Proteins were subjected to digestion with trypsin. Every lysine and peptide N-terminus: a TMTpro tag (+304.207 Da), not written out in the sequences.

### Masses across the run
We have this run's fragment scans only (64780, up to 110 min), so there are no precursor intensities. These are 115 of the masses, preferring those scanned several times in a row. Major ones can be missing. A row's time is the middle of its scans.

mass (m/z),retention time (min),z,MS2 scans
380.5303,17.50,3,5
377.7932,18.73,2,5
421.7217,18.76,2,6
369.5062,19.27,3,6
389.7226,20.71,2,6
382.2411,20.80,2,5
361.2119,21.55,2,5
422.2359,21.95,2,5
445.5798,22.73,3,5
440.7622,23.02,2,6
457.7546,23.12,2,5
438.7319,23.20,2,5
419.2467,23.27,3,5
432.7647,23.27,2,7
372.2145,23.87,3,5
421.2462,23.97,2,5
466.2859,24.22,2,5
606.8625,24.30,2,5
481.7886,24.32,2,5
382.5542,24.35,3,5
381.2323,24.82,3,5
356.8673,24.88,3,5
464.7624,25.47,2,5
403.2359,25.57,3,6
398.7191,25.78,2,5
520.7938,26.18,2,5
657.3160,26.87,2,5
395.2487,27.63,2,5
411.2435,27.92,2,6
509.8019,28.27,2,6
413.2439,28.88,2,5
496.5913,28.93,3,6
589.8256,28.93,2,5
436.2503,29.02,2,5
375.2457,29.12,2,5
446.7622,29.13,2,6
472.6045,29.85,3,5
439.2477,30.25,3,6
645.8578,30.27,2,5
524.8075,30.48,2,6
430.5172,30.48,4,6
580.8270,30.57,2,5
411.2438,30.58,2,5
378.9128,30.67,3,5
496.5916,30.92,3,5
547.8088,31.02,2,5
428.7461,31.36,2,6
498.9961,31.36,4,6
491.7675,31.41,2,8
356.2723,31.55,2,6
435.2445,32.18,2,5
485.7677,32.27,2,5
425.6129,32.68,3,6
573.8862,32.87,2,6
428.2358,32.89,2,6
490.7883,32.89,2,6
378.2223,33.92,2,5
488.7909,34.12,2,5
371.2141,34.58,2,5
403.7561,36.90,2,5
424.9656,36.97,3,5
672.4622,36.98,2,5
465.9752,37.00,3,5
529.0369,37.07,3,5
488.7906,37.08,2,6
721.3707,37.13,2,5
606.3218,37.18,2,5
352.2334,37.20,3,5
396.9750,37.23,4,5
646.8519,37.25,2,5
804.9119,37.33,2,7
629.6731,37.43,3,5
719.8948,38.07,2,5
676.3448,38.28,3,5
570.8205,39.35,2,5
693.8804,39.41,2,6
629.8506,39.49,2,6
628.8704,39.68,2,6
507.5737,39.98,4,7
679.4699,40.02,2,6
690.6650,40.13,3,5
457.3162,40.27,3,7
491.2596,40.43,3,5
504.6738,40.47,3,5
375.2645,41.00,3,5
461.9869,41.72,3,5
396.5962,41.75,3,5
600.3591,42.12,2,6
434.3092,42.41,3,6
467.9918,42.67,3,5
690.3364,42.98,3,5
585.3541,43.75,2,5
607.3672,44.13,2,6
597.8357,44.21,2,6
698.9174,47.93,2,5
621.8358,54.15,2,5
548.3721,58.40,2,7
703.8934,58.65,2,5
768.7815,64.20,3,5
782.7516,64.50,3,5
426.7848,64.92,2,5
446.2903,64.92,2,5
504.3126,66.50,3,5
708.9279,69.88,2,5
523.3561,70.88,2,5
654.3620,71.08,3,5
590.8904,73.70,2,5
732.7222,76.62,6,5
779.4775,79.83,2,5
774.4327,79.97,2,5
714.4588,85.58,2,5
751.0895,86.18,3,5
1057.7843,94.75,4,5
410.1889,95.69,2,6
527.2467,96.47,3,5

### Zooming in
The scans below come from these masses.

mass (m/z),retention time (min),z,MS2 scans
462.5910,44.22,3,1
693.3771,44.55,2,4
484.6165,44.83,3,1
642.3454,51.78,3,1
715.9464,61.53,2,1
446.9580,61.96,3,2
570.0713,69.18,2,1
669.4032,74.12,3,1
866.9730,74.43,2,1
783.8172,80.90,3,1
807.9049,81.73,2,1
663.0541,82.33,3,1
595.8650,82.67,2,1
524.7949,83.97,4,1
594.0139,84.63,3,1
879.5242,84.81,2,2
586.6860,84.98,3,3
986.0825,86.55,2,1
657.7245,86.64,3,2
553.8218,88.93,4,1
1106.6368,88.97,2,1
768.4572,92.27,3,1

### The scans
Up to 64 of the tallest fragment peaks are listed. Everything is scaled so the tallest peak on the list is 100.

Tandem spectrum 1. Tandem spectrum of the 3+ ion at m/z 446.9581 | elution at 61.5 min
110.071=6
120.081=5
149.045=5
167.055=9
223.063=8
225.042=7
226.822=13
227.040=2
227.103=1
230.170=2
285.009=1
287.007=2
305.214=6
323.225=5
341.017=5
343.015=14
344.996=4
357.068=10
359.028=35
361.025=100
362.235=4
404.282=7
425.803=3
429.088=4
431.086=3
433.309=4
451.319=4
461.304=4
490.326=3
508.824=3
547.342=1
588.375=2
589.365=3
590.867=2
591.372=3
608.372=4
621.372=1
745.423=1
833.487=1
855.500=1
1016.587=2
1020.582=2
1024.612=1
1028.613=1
Candidate sequences: no peptide assigned

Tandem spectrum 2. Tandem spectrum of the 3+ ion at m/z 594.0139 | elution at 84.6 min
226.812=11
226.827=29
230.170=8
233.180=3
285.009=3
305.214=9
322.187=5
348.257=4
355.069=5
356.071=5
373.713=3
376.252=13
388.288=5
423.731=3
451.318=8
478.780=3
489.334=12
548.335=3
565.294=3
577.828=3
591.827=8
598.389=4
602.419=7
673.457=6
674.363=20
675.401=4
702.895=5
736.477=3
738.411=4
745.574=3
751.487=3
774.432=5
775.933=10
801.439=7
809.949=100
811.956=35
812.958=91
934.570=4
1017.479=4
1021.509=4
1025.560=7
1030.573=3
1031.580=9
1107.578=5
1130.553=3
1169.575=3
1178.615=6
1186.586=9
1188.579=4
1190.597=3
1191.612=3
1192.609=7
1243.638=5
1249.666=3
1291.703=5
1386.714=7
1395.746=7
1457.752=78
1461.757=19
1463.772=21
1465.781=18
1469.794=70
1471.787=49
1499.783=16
Candidate sequences:
#1 ALIAFNPEFK with a sodium ion in place of a proton (+21.982 Da) (unlocalised)	40%
Peak identities: 305.21 tag ion; 348.26 a(1); 376.25 b(1); 451.32 y(1); 489.33 b(2); 598.39 y(2); 602.42 b(3); 673.46 b(4); 702.90 y(9)++; 934.57 b(6); 1107.58 y(6); 1178.62 y(7); 1291.70 y(8)

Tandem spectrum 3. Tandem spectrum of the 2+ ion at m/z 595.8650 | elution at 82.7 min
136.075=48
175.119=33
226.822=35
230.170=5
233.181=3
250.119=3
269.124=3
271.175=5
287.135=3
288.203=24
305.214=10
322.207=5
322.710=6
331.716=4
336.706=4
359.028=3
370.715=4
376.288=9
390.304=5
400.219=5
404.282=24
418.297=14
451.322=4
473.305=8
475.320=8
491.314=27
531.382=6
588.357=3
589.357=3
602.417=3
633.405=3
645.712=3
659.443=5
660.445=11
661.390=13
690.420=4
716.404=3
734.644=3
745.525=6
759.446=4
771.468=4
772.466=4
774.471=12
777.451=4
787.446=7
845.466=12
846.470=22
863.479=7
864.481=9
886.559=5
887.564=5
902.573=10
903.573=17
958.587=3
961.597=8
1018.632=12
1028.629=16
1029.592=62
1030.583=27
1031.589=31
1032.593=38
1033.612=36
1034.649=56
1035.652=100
Candidate sequences:
#1 VAWLLER	90%
Peak identities: 175.12 y(1); 287.14 y(2)-NH3; 305.21 tag ion; 376.29 a(1); 400.22 y(3)-NH3; 404.28 b(1); 475.32 b(2); 633.41 a(3); 661.39 b(3); 716.40 y(5); 774.47 b(4); 787.45 y(6); 887.56 b(5)

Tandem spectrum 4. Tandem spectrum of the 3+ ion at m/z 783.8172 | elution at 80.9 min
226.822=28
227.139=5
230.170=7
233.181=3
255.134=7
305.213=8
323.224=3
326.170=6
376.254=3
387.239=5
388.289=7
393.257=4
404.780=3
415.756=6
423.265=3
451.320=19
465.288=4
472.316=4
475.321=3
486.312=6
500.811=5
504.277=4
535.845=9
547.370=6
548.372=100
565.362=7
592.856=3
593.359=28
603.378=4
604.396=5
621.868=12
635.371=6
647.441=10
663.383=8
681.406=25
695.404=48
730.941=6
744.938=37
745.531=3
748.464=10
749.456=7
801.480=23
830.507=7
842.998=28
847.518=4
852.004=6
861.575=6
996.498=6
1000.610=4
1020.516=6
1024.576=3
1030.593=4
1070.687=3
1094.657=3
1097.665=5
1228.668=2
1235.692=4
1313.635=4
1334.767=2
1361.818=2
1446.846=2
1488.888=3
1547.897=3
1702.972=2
Candidate sequences:
#1 AKYVDGFVLTVPK	99%
Peak identities: 305.21 tag ion; 376.25 b(1); 404.78 b(2)++; 451.32 y(1); 486.31 b(3)++; 535.85 b(4)++; 548.37 y(2); 593.36 b(5)++; 621.87 b(6)++; 647.44 y(3); 681.41 y(10)-NH3++; 695.40 b(7)++; 744.94 b(8)++; 801.48 b(9)++; 843.00 b(10)-H2O++; 852.00 b(10)++; 861.58 y(5); 1070.69 b(4)

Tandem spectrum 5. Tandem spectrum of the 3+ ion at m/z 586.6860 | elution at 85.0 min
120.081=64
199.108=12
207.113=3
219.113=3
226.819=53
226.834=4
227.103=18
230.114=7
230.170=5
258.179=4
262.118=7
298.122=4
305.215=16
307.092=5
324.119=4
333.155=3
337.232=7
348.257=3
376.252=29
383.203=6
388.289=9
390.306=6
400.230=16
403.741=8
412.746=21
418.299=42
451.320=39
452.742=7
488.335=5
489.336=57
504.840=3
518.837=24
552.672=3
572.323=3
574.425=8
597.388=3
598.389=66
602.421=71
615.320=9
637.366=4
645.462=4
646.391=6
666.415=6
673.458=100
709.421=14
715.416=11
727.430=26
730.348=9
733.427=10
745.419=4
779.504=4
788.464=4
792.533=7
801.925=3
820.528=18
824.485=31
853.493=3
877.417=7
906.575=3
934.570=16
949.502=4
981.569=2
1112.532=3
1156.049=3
Candidate sequences:
#1 ALIAFNPEFK	99%
Peak identities: 120.08 Imm-F; 199.11 int(PE-CO); 219.11 int(AF); 227.10 int(PE); 262.12 int(FN); 305.22 tag ion; 333.16 int(AFN); 348.26 a(1); 376.25 b(1); 403.74 y(4)-H2O++; 412.75 y(4)++; 451.32 y(1); 489.34 b(2); 574.43 a(3); 598.39 y(2); 602.42 b(3); 645.46 a(4); 673.46 b(4); 709.42 y(3)-H2O; 727.43 y(3); 792.53 a(5); 820.53 b(5); 824.49 y(4); 906.58 a(6); 934.57 b(6)

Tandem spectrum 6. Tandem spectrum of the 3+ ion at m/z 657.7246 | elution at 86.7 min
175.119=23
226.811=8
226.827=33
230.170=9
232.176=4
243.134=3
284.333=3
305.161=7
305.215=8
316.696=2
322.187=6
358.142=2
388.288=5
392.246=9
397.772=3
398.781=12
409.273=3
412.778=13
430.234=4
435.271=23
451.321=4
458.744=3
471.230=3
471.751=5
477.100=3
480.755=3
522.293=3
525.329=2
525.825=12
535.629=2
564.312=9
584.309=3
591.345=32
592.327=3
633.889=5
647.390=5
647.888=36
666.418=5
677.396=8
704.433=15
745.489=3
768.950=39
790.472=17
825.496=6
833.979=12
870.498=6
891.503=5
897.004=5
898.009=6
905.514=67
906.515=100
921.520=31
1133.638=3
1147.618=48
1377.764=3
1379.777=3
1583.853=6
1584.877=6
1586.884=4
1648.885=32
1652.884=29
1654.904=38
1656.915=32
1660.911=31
Candidate sequences:
#1 SKPEMLIELFR	99%
Peak identities: 175.12 y(1); 305.16 y(2)-NH3; 305.22 tag ion; 322.19 y(2); 358.14 int(PEM); 392.25 b(1); 412.78 b(2)++; 435.27 y(3); 471.23 int(PEML); 525.83 b(4)++; 564.31 y(4); 584.31 int(PEMLI); 591.35 b(5)++; 647.89 b(6)++; 677.40 y(5); 704.43 b(7)++; 768.95 b(8)++; 825.50 b(9)++; 921.52 y(7); 1147.62 y(9)

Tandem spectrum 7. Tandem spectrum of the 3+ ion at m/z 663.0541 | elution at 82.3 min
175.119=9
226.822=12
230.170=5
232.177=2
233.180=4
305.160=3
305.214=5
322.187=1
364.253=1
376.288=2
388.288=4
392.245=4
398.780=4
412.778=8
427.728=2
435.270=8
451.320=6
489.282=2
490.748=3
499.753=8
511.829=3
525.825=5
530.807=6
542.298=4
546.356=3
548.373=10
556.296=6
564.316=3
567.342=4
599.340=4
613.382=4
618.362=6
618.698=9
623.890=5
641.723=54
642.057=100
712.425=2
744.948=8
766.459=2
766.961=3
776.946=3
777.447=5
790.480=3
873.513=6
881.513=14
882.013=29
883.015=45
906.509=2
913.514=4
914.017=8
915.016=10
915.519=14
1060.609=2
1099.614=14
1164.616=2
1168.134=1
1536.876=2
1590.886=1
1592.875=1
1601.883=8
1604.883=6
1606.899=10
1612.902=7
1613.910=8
Compared with scan 6, the neutral mass is about 15.99 Da heavier. The peaks in common include scan 6's b(1), b(2)++, b(4)++, y(1), y(2), y(3) and y(4). Shifted by that mass, divided by the ion's charge: scan 6's b(5)++ to 599.34, b(7)++ to 712.43, b(8)++ to 776.95.
Candidate sequences:
#1 SKPEM(ox)LIELFR	90%
Peak identities: 175.12 y(1); 305.16 y(2)-NH3; 305.21 tag ion; 322.19 y(2); 364.25 a(1); 392.25 b(1); 412.78 b(2)++; 435.27 y(3); 525.83 b(4)++; 564.32 y(4); 599.34 b(5)++; 641.72 precursor-CH4SO+++; 642.06 precursor-CH4SO+++ isotope; 712.43 b(7)++; 776.95 b(8)++; 777.45 b(8)++ isotope; 790.48 y(6); 873.51 y(7)-CH4SO; 1099.61 y(9)-CH4SO

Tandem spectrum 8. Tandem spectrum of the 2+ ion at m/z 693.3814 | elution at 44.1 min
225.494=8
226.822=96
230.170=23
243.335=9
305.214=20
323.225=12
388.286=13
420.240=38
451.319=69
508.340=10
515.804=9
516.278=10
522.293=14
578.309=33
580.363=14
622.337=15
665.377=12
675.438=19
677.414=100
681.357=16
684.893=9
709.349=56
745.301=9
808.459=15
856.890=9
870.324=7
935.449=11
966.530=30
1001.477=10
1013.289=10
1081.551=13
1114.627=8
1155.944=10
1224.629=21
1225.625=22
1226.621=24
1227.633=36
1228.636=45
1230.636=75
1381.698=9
Candidate sequences:
#1 DGTMPEK	98%
Peak identities: 305.21 tag ion; 420.24 b(1); 451.32 y(1); 578.31 b(3); 580.36 y(2); 677.41 y(3); 681.36 a(4); 709.35 b(4); 808.46 y(4); 935.45 b(6); 966.53 y(6)

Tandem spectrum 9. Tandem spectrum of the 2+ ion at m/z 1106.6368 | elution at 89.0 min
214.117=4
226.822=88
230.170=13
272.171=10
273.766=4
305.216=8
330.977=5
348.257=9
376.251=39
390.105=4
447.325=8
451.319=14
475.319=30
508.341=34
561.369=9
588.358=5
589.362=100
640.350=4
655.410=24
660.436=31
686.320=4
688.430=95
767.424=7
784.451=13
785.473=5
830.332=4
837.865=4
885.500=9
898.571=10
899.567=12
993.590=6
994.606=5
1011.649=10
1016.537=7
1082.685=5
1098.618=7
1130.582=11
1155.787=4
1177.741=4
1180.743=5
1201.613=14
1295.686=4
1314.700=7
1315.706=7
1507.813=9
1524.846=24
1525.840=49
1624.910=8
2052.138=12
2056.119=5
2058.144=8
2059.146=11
Candidate sequences:
#1 AVNVPLLANMTEFGK	99%
Peak identities: 214.12 int(VN); 305.22 tag ion; 348.26 a(1); 376.25 b(1); 447.33 a(2); 451.32 y(1); 475.32 b(2); 508.34 y(2); 561.37 a(3); 589.36 b(3); 640.35 int(PLLANM); 655.41 y(3); 660.44 a(4); 688.43 b(4); 767.42 y(4)-NH3; 784.45 y(4); 885.50 y(5); 898.57 b(6); 899.57 b(6) isotope; 1011.65 b(7); 1016.54 y(6); 1082.69 b(8); 1130.58 y(7); 1201.61 y(8); 1314.70 y(9); 1315.71 y(9) isotope; 1507.81 y(11)-NH3; 1524.85 y(11)

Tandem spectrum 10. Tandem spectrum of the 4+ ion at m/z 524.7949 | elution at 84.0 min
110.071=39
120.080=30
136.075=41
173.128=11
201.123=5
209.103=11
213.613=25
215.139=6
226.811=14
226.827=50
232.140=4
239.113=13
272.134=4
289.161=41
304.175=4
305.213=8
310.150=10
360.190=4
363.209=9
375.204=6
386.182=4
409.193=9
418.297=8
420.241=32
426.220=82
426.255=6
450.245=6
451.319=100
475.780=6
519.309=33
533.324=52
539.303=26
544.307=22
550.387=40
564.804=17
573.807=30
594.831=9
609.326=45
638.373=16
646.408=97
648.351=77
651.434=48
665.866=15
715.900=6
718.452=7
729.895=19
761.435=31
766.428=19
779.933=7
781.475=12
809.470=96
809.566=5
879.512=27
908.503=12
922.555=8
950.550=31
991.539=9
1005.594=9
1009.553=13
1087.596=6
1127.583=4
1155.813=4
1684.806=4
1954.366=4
Candidate sequences:
#1 DVELFTHALQVIHGGR	99%
Peak identities: 110.07 Imm-H; 120.08 Imm-F; 209.10 int(HA); 213.61 y(4)++; 232.14 y(2); 239.11 int(TH); 272.13 y(3)-NH3; 289.16 y(3); 305.21 tag ion; 310.15 int(THA); 363.21 y(10)+++; 375.20 y(7)-NH3++; 386.18 int(FTH); 409.19 y(4)-NH3; 420.24 b(1); 426.22 y(4); 450.25 int(HALQ); 475.78 y(9)++; 519.31 b(2); 539.30 y(5); 544.31 y(10)++; 564.80 b(7)-H2O++; 573.81 b(7)++; 594.83 y(11)++; 609.33 b(8)++; 638.37 y(6); 648.35 b(3); 665.87 b(9)++; 715.90 y(13)-H2O++; 729.90 b(10)++; 761.44 b(4); 766.43 y(7); 879.51 y(8); 908.50 b(5); 950.55 y(9); 991.54 b(6)-H2O; 1009.55 b(6)

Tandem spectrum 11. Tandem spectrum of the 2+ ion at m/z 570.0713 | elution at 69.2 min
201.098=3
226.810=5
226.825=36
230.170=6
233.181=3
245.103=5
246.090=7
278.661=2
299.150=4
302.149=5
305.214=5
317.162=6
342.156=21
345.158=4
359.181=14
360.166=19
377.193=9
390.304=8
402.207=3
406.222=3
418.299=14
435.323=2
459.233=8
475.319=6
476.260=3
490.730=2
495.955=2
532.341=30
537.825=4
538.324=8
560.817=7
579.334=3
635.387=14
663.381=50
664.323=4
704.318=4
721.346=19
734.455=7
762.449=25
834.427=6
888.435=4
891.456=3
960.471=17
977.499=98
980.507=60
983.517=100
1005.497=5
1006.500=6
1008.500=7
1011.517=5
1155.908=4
Candidate sequences: not identified

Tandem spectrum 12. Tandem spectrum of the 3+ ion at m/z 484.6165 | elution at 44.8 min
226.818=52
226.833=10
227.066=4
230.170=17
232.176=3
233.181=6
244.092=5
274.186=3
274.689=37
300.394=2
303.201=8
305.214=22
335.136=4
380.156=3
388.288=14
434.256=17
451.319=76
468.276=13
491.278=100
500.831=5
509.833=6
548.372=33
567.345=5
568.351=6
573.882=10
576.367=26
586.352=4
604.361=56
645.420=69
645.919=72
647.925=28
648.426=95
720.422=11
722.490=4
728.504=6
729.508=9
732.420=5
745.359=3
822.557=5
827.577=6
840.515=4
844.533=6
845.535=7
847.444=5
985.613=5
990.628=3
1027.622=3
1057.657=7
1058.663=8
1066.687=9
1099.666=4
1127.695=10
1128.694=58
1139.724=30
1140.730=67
Candidate sequences:
#1 EGLQDGPK	99%
Peak identities: 274.69 y(2)++; 303.20 y(3)++; 305.21 tag ion; 434.26 b(1); 451.32 y(1); 491.28 b(2); 548.37 y(2); 576.37 a(3); 586.35 b(3)-H2O; 604.36 b(3); 720.42 y(4); 732.42 b(4); 847.44 b(5)

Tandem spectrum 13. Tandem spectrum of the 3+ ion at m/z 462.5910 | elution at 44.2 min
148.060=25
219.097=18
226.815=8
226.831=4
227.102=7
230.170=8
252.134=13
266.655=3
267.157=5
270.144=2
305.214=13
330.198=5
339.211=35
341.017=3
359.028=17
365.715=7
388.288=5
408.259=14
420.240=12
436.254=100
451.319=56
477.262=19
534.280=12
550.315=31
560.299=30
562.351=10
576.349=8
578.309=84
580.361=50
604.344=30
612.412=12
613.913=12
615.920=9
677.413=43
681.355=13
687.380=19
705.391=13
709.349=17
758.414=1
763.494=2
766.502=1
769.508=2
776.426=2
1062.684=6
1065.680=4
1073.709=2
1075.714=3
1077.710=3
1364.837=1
Same neutral mass as scan 8, in a different charge state and at about the same time. Recurring here: that scan's b(1), b(3), b(4), y(1), y(2) and y(3).
Candidate sequences:
#1 DGTMPEK	99%
Peak identities: 227.10 int(PE); 305.21 tag ion; 339.21 y(3)++; 420.24 b(1); 451.32 y(1); 477.26 b(2); 550.32 a(3); 560.30 b(3)-H2O; 562.35 y(2)-H2O; 578.31 b(3); 580.36 y(2); 677.41 y(3); 681.36 a(4); 709.35 b(4)

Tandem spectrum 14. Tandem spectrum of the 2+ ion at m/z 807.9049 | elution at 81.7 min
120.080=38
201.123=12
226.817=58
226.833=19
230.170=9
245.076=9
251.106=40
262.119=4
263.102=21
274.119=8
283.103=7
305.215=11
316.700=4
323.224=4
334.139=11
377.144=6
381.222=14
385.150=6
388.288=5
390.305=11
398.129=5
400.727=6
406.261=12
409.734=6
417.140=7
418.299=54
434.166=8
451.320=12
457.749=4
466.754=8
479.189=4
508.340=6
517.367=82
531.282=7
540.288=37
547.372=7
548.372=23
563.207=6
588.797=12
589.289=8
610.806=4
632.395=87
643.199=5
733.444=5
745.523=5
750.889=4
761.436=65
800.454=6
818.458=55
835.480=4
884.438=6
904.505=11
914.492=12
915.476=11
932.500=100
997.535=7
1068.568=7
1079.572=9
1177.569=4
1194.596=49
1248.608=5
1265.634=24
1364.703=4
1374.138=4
Candidate sequences:
#1 LVDEGNFDAVTM	99%
Peak identities: 120.08 Imm-F; 201.12 int(VT); 245.08 int(DE); 251.11 y(2); 262.12 int(NF); 263.10 int(FD); 305.22 tag ion; 334.14 int(FDA); 377.14 int(NFD); 390.31 a(1); 418.30 b(1); 434.17 int(GNFD); 517.37 b(2); 632.40 b(3); 733.44 a(4); 761.44 b(4); 800.45 b(5)-H2O; 818.46 b(5); 904.51 a(6); 914.49 b(6)-H2O; 915.48 b(6)-NH3; 932.50 b(6); 1079.57 b(7); 1177.57 b(8)-NH3; 1194.60 b(8); 1248.61 b(9)-NH3; 1265.63 b(9); 1364.70 b(10)

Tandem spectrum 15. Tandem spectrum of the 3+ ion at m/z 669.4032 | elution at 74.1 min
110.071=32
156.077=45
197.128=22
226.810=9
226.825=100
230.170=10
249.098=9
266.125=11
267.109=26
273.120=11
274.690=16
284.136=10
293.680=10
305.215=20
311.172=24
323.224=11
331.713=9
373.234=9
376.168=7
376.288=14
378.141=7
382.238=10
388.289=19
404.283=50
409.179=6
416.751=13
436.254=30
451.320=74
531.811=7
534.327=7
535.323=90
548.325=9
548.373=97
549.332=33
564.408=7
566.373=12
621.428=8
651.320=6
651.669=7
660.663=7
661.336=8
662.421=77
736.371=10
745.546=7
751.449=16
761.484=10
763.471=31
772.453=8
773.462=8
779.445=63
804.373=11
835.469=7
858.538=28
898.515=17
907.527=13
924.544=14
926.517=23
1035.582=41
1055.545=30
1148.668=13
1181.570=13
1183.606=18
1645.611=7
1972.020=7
Candidate sequences:
#1 MIITSGQIPVNPK	99%
Peak identities: 273.12 int(SGQ); 274.69 y(2)++; 305.22 tag ion; 311.17 int(PVN); 331.71 y(3)++; 436.25 b(1); 451.32 y(1); 548.37 y(2); 662.42 b(3); 761.48 y(4); 763.47 b(4); 858.54 y(5); 907.53 b(6); 1035.58 b(7); 1148.67 b(8)

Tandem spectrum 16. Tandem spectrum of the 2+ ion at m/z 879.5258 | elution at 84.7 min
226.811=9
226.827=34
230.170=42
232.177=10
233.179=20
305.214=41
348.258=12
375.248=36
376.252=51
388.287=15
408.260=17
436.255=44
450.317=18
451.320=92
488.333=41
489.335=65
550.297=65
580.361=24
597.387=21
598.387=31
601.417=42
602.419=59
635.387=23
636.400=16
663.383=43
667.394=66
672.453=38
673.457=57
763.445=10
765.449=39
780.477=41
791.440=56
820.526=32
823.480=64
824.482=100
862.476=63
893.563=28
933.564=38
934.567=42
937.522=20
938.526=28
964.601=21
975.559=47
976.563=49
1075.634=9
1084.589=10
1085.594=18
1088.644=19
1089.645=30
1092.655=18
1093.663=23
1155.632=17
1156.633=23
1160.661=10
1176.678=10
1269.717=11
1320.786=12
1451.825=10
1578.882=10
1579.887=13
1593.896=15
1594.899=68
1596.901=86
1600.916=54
The same neutral mass as scan 5, at another charge and at about the same time. The peaks in common include scan 5's b(2), b(3), b(4), b(5), b(6), y(1), y(2) and y(4).
Candidate sequences:
#1 ALIAFNPEFK	99%
Peak identities: 305.21 tag ion; 348.26 a(1); 376.25 b(1); 451.32 y(1); 489.34 b(2); 598.39 y(2); 602.42 b(3); 673.46 b(4); 820.53 b(5); 824.48 y(4); 934.57 b(6); 938.53 y(5); 1085.59 y(6); 1156.63 y(7); 1160.66 b(8); 1269.72 y(8)

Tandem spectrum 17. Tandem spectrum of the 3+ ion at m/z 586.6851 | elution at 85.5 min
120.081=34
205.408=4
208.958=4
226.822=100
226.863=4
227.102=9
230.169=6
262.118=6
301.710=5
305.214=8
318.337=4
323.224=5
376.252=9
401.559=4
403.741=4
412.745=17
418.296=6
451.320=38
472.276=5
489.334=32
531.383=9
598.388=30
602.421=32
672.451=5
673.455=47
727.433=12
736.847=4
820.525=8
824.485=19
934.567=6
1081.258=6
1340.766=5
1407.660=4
Same precursor as scan 5. Shared peaks include that scan's b(4), b(5), b(6), y(1), y(2), y(3), y(4) and y(4)++.
Candidate sequences:
#1 ALIAFNPEFK	99%
Peak identities: 120.08 Imm-F; 227.10 int(PE); 262.12 int(FN); 305.21 tag ion; 376.25 b(1); 403.74 y(4)-H2O++; 412.75 y(4)++; 451.32 y(1); 489.33 b(2); 598.39 y(2); 602.42 b(3); 673.46 b(4); 727.43 y(3); 820.53 b(5); 824.49 y(4); 934.57 b(6)

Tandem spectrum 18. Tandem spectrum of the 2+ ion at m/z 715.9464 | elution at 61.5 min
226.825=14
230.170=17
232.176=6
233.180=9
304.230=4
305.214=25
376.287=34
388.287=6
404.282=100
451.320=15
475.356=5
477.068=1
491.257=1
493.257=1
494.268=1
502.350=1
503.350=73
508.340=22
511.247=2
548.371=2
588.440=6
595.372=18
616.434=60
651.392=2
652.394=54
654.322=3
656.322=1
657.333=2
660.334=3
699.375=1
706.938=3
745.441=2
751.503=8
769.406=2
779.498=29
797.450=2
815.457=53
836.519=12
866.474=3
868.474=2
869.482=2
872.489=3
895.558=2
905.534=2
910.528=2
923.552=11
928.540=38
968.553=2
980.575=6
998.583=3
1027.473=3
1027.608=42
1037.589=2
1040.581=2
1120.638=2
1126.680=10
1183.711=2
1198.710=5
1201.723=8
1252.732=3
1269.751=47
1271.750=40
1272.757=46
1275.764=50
Candidate sequences:
#1 VVLYGSGK	99%
Peak identities: 305.21 tag ion; 376.29 a(1); 404.28 b(1); 451.32 y(1); 475.36 a(2); 503.35 b(2); 508.34 y(2); 588.44 a(3); 595.37 y(3); 616.43 b(3); 652.39 y(4); 706.94 precursor-H2O++; 751.50 a(4); 779.50 b(4); 797.45 y(5)-H2O; 815.46 y(5); 836.52 b(5); 895.56 a(6); 905.53 b(6)-H2O; 910.53 y(6)-H2O; 923.55 b(6); 928.54 y(6); 980.58 b(7); 1027.61 y(7)

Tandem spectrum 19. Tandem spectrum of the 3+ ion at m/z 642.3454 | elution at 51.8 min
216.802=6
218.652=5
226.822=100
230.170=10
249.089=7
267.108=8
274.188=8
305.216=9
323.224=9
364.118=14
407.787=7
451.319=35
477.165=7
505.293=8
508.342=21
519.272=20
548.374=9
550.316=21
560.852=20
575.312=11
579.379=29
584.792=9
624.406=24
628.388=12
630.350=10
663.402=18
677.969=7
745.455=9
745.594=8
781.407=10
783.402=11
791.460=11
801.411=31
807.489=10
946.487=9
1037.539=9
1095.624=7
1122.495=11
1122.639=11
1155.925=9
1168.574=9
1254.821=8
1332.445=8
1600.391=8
Candidate sequences: no confident match

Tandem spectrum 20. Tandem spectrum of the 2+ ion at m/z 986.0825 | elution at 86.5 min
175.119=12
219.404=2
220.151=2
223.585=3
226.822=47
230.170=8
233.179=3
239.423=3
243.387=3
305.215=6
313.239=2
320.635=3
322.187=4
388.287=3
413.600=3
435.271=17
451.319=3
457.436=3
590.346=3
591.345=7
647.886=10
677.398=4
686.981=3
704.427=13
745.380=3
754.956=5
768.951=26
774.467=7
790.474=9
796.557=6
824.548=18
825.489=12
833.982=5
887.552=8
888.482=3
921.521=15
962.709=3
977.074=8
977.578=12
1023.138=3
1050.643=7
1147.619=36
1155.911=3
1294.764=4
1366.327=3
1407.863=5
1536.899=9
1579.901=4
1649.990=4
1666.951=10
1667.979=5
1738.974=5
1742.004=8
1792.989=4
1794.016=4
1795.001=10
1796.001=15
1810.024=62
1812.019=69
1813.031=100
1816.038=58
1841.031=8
Same neutral mass as scan 6, in a different charge state and at about the same time. Recurring here: scan 6's b(8)++, b(9)++, y(1), y(2), y(3), y(5), y(7) and y(9).
Candidate sequences:
#1 SKPEMLIELFR	99%
Peak identities: 175.12 y(1); 305.22 tag ion; 322.19 y(2); 435.27 y(3); 591.35 b(5)++; 647.89 b(6)++; 677.40 y(5); 704.43 b(7)++; 768.95 b(8)++; 790.47 y(6); 796.56 a(2); 824.55 b(2); 825.49 b(9)++; 921.52 y(7); 977.07 precursor-H2O++; 977.58 precursor-NH3++; 1050.64 b(4); 1147.62 y(9); 1294.76 b(6); 1407.86 b(7); 1536.90 b(8); 1579.90 y(10); 1649.99 b(9)

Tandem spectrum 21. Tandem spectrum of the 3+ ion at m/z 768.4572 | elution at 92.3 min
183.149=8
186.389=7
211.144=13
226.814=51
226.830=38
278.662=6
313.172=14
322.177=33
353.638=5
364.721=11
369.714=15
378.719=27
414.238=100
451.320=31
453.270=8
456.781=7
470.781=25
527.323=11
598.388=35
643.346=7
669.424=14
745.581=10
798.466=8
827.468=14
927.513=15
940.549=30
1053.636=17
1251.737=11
Candidate sequences:
#1 NHSIALIPLIEEAFK	99%
Peak identities: 183.15 int(IP-CO); 211.14 int(IP); 278.66 b(2)++; 313.17 b(3)-H2O++; 322.18 b(3)++; 369.71 b(4)-H2O++; 378.72 b(4)++; 414.24 b(5)++; 451.32 y(1); 453.27 int(PLIE); 470.78 b(6)++; 527.32 b(7)++; 598.39 y(2); 643.35 b(3); 669.42 y(3); 798.47 y(4); 827.47 b(5); 927.51 y(5); 940.55 b(6); 1053.64 b(7)

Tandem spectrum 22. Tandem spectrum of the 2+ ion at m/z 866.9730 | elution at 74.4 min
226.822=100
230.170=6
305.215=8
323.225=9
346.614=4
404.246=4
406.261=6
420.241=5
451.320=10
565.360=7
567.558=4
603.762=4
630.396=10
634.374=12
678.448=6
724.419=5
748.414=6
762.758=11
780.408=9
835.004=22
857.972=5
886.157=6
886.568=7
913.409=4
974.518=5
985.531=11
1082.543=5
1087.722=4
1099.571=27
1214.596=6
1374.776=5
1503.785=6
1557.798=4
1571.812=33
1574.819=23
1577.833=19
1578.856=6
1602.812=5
Candidate sequences:
#1 TIDNPEEIASALR	99%
Peak identities: 305.22 tag ion; 406.26 b(1); 630.40 y(6); 634.37 b(3); 748.41 b(4); 857.97 precursor-H2O++; 974.52 b(6); 985.53 y(9); 1082.54 y(10)-NH3; 1099.57 y(10); 1214.60 y(11)

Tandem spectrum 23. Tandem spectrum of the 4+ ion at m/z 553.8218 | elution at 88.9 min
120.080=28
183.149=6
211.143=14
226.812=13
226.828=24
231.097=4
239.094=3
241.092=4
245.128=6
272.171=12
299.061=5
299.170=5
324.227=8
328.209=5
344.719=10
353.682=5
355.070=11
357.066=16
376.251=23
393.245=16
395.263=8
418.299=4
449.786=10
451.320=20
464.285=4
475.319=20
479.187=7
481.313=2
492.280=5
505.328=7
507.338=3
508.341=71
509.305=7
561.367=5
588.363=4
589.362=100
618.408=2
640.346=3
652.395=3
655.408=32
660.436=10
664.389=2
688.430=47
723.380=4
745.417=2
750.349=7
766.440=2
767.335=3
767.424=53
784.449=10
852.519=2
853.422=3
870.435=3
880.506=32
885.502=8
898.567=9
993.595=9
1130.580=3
The same neutral mass as scan 9, at another charge and at about the same time. Shared peaks include that scan's b(4), b(6), y(1), y(2), y(3), y(4), y(5) and y(7).
Candidate sequences:
#1 AVNVPLLANMTEFGK	99%
Peak identities: 120.08 Imm-F; 183.15 int(PL-CO); 211.14 int(PL); 231.10 int(TE); 299.17 int(LAN); 324.23 int(PLL); 328.21 y(3)++; 376.25 b(1); 395.26 int(PLLA); 451.32 y(1); 475.32 b(2); 508.34 y(2); 509.31 int(PLLAN); 561.37 a(3); 589.36 b(3); 640.35 int(PLLANM); 655.41 y(3); 660.44 a(4); 688.43 b(4); 766.44 y(4)-H2O; 767.42 y(4)-NH3; 784.45 y(4); 885.50 y(5); 898.57 b(6); 1130.58 y(7)

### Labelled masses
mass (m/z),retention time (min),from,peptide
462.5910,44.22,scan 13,DGTMPEK
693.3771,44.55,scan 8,DGTMPEK
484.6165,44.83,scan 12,EGLQDGPK
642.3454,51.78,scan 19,unlabelled
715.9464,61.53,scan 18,VVLYGSGK
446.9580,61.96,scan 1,unlabelled
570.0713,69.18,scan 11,unlabelled
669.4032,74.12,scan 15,MIITSGQIPVNPK
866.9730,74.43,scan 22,TIDNPEEIASALR
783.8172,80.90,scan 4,AKYVDGFVLTVPK
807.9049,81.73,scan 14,LVDEGNFDAVTM
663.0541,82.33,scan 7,SKPEM(ox)LIELFR
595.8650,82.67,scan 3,VAWLLER
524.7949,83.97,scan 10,DVELFTHALQVIHGGR
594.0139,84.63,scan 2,ALIAFNPEFK with a sodium ion in place of a proton (+21.982 Da) (unlocalised) (only a guess)
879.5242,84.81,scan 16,ALIAFNPEFK
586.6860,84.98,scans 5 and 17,ALIAFNPEFK
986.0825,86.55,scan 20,SKPEMLIELFR
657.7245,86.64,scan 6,SKPEMLIELFR
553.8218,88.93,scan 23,AVNVPLLANMTEFGK
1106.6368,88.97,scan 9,AVNVPLLANMTEFGK
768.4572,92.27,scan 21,NHSIALIPLIEEAFK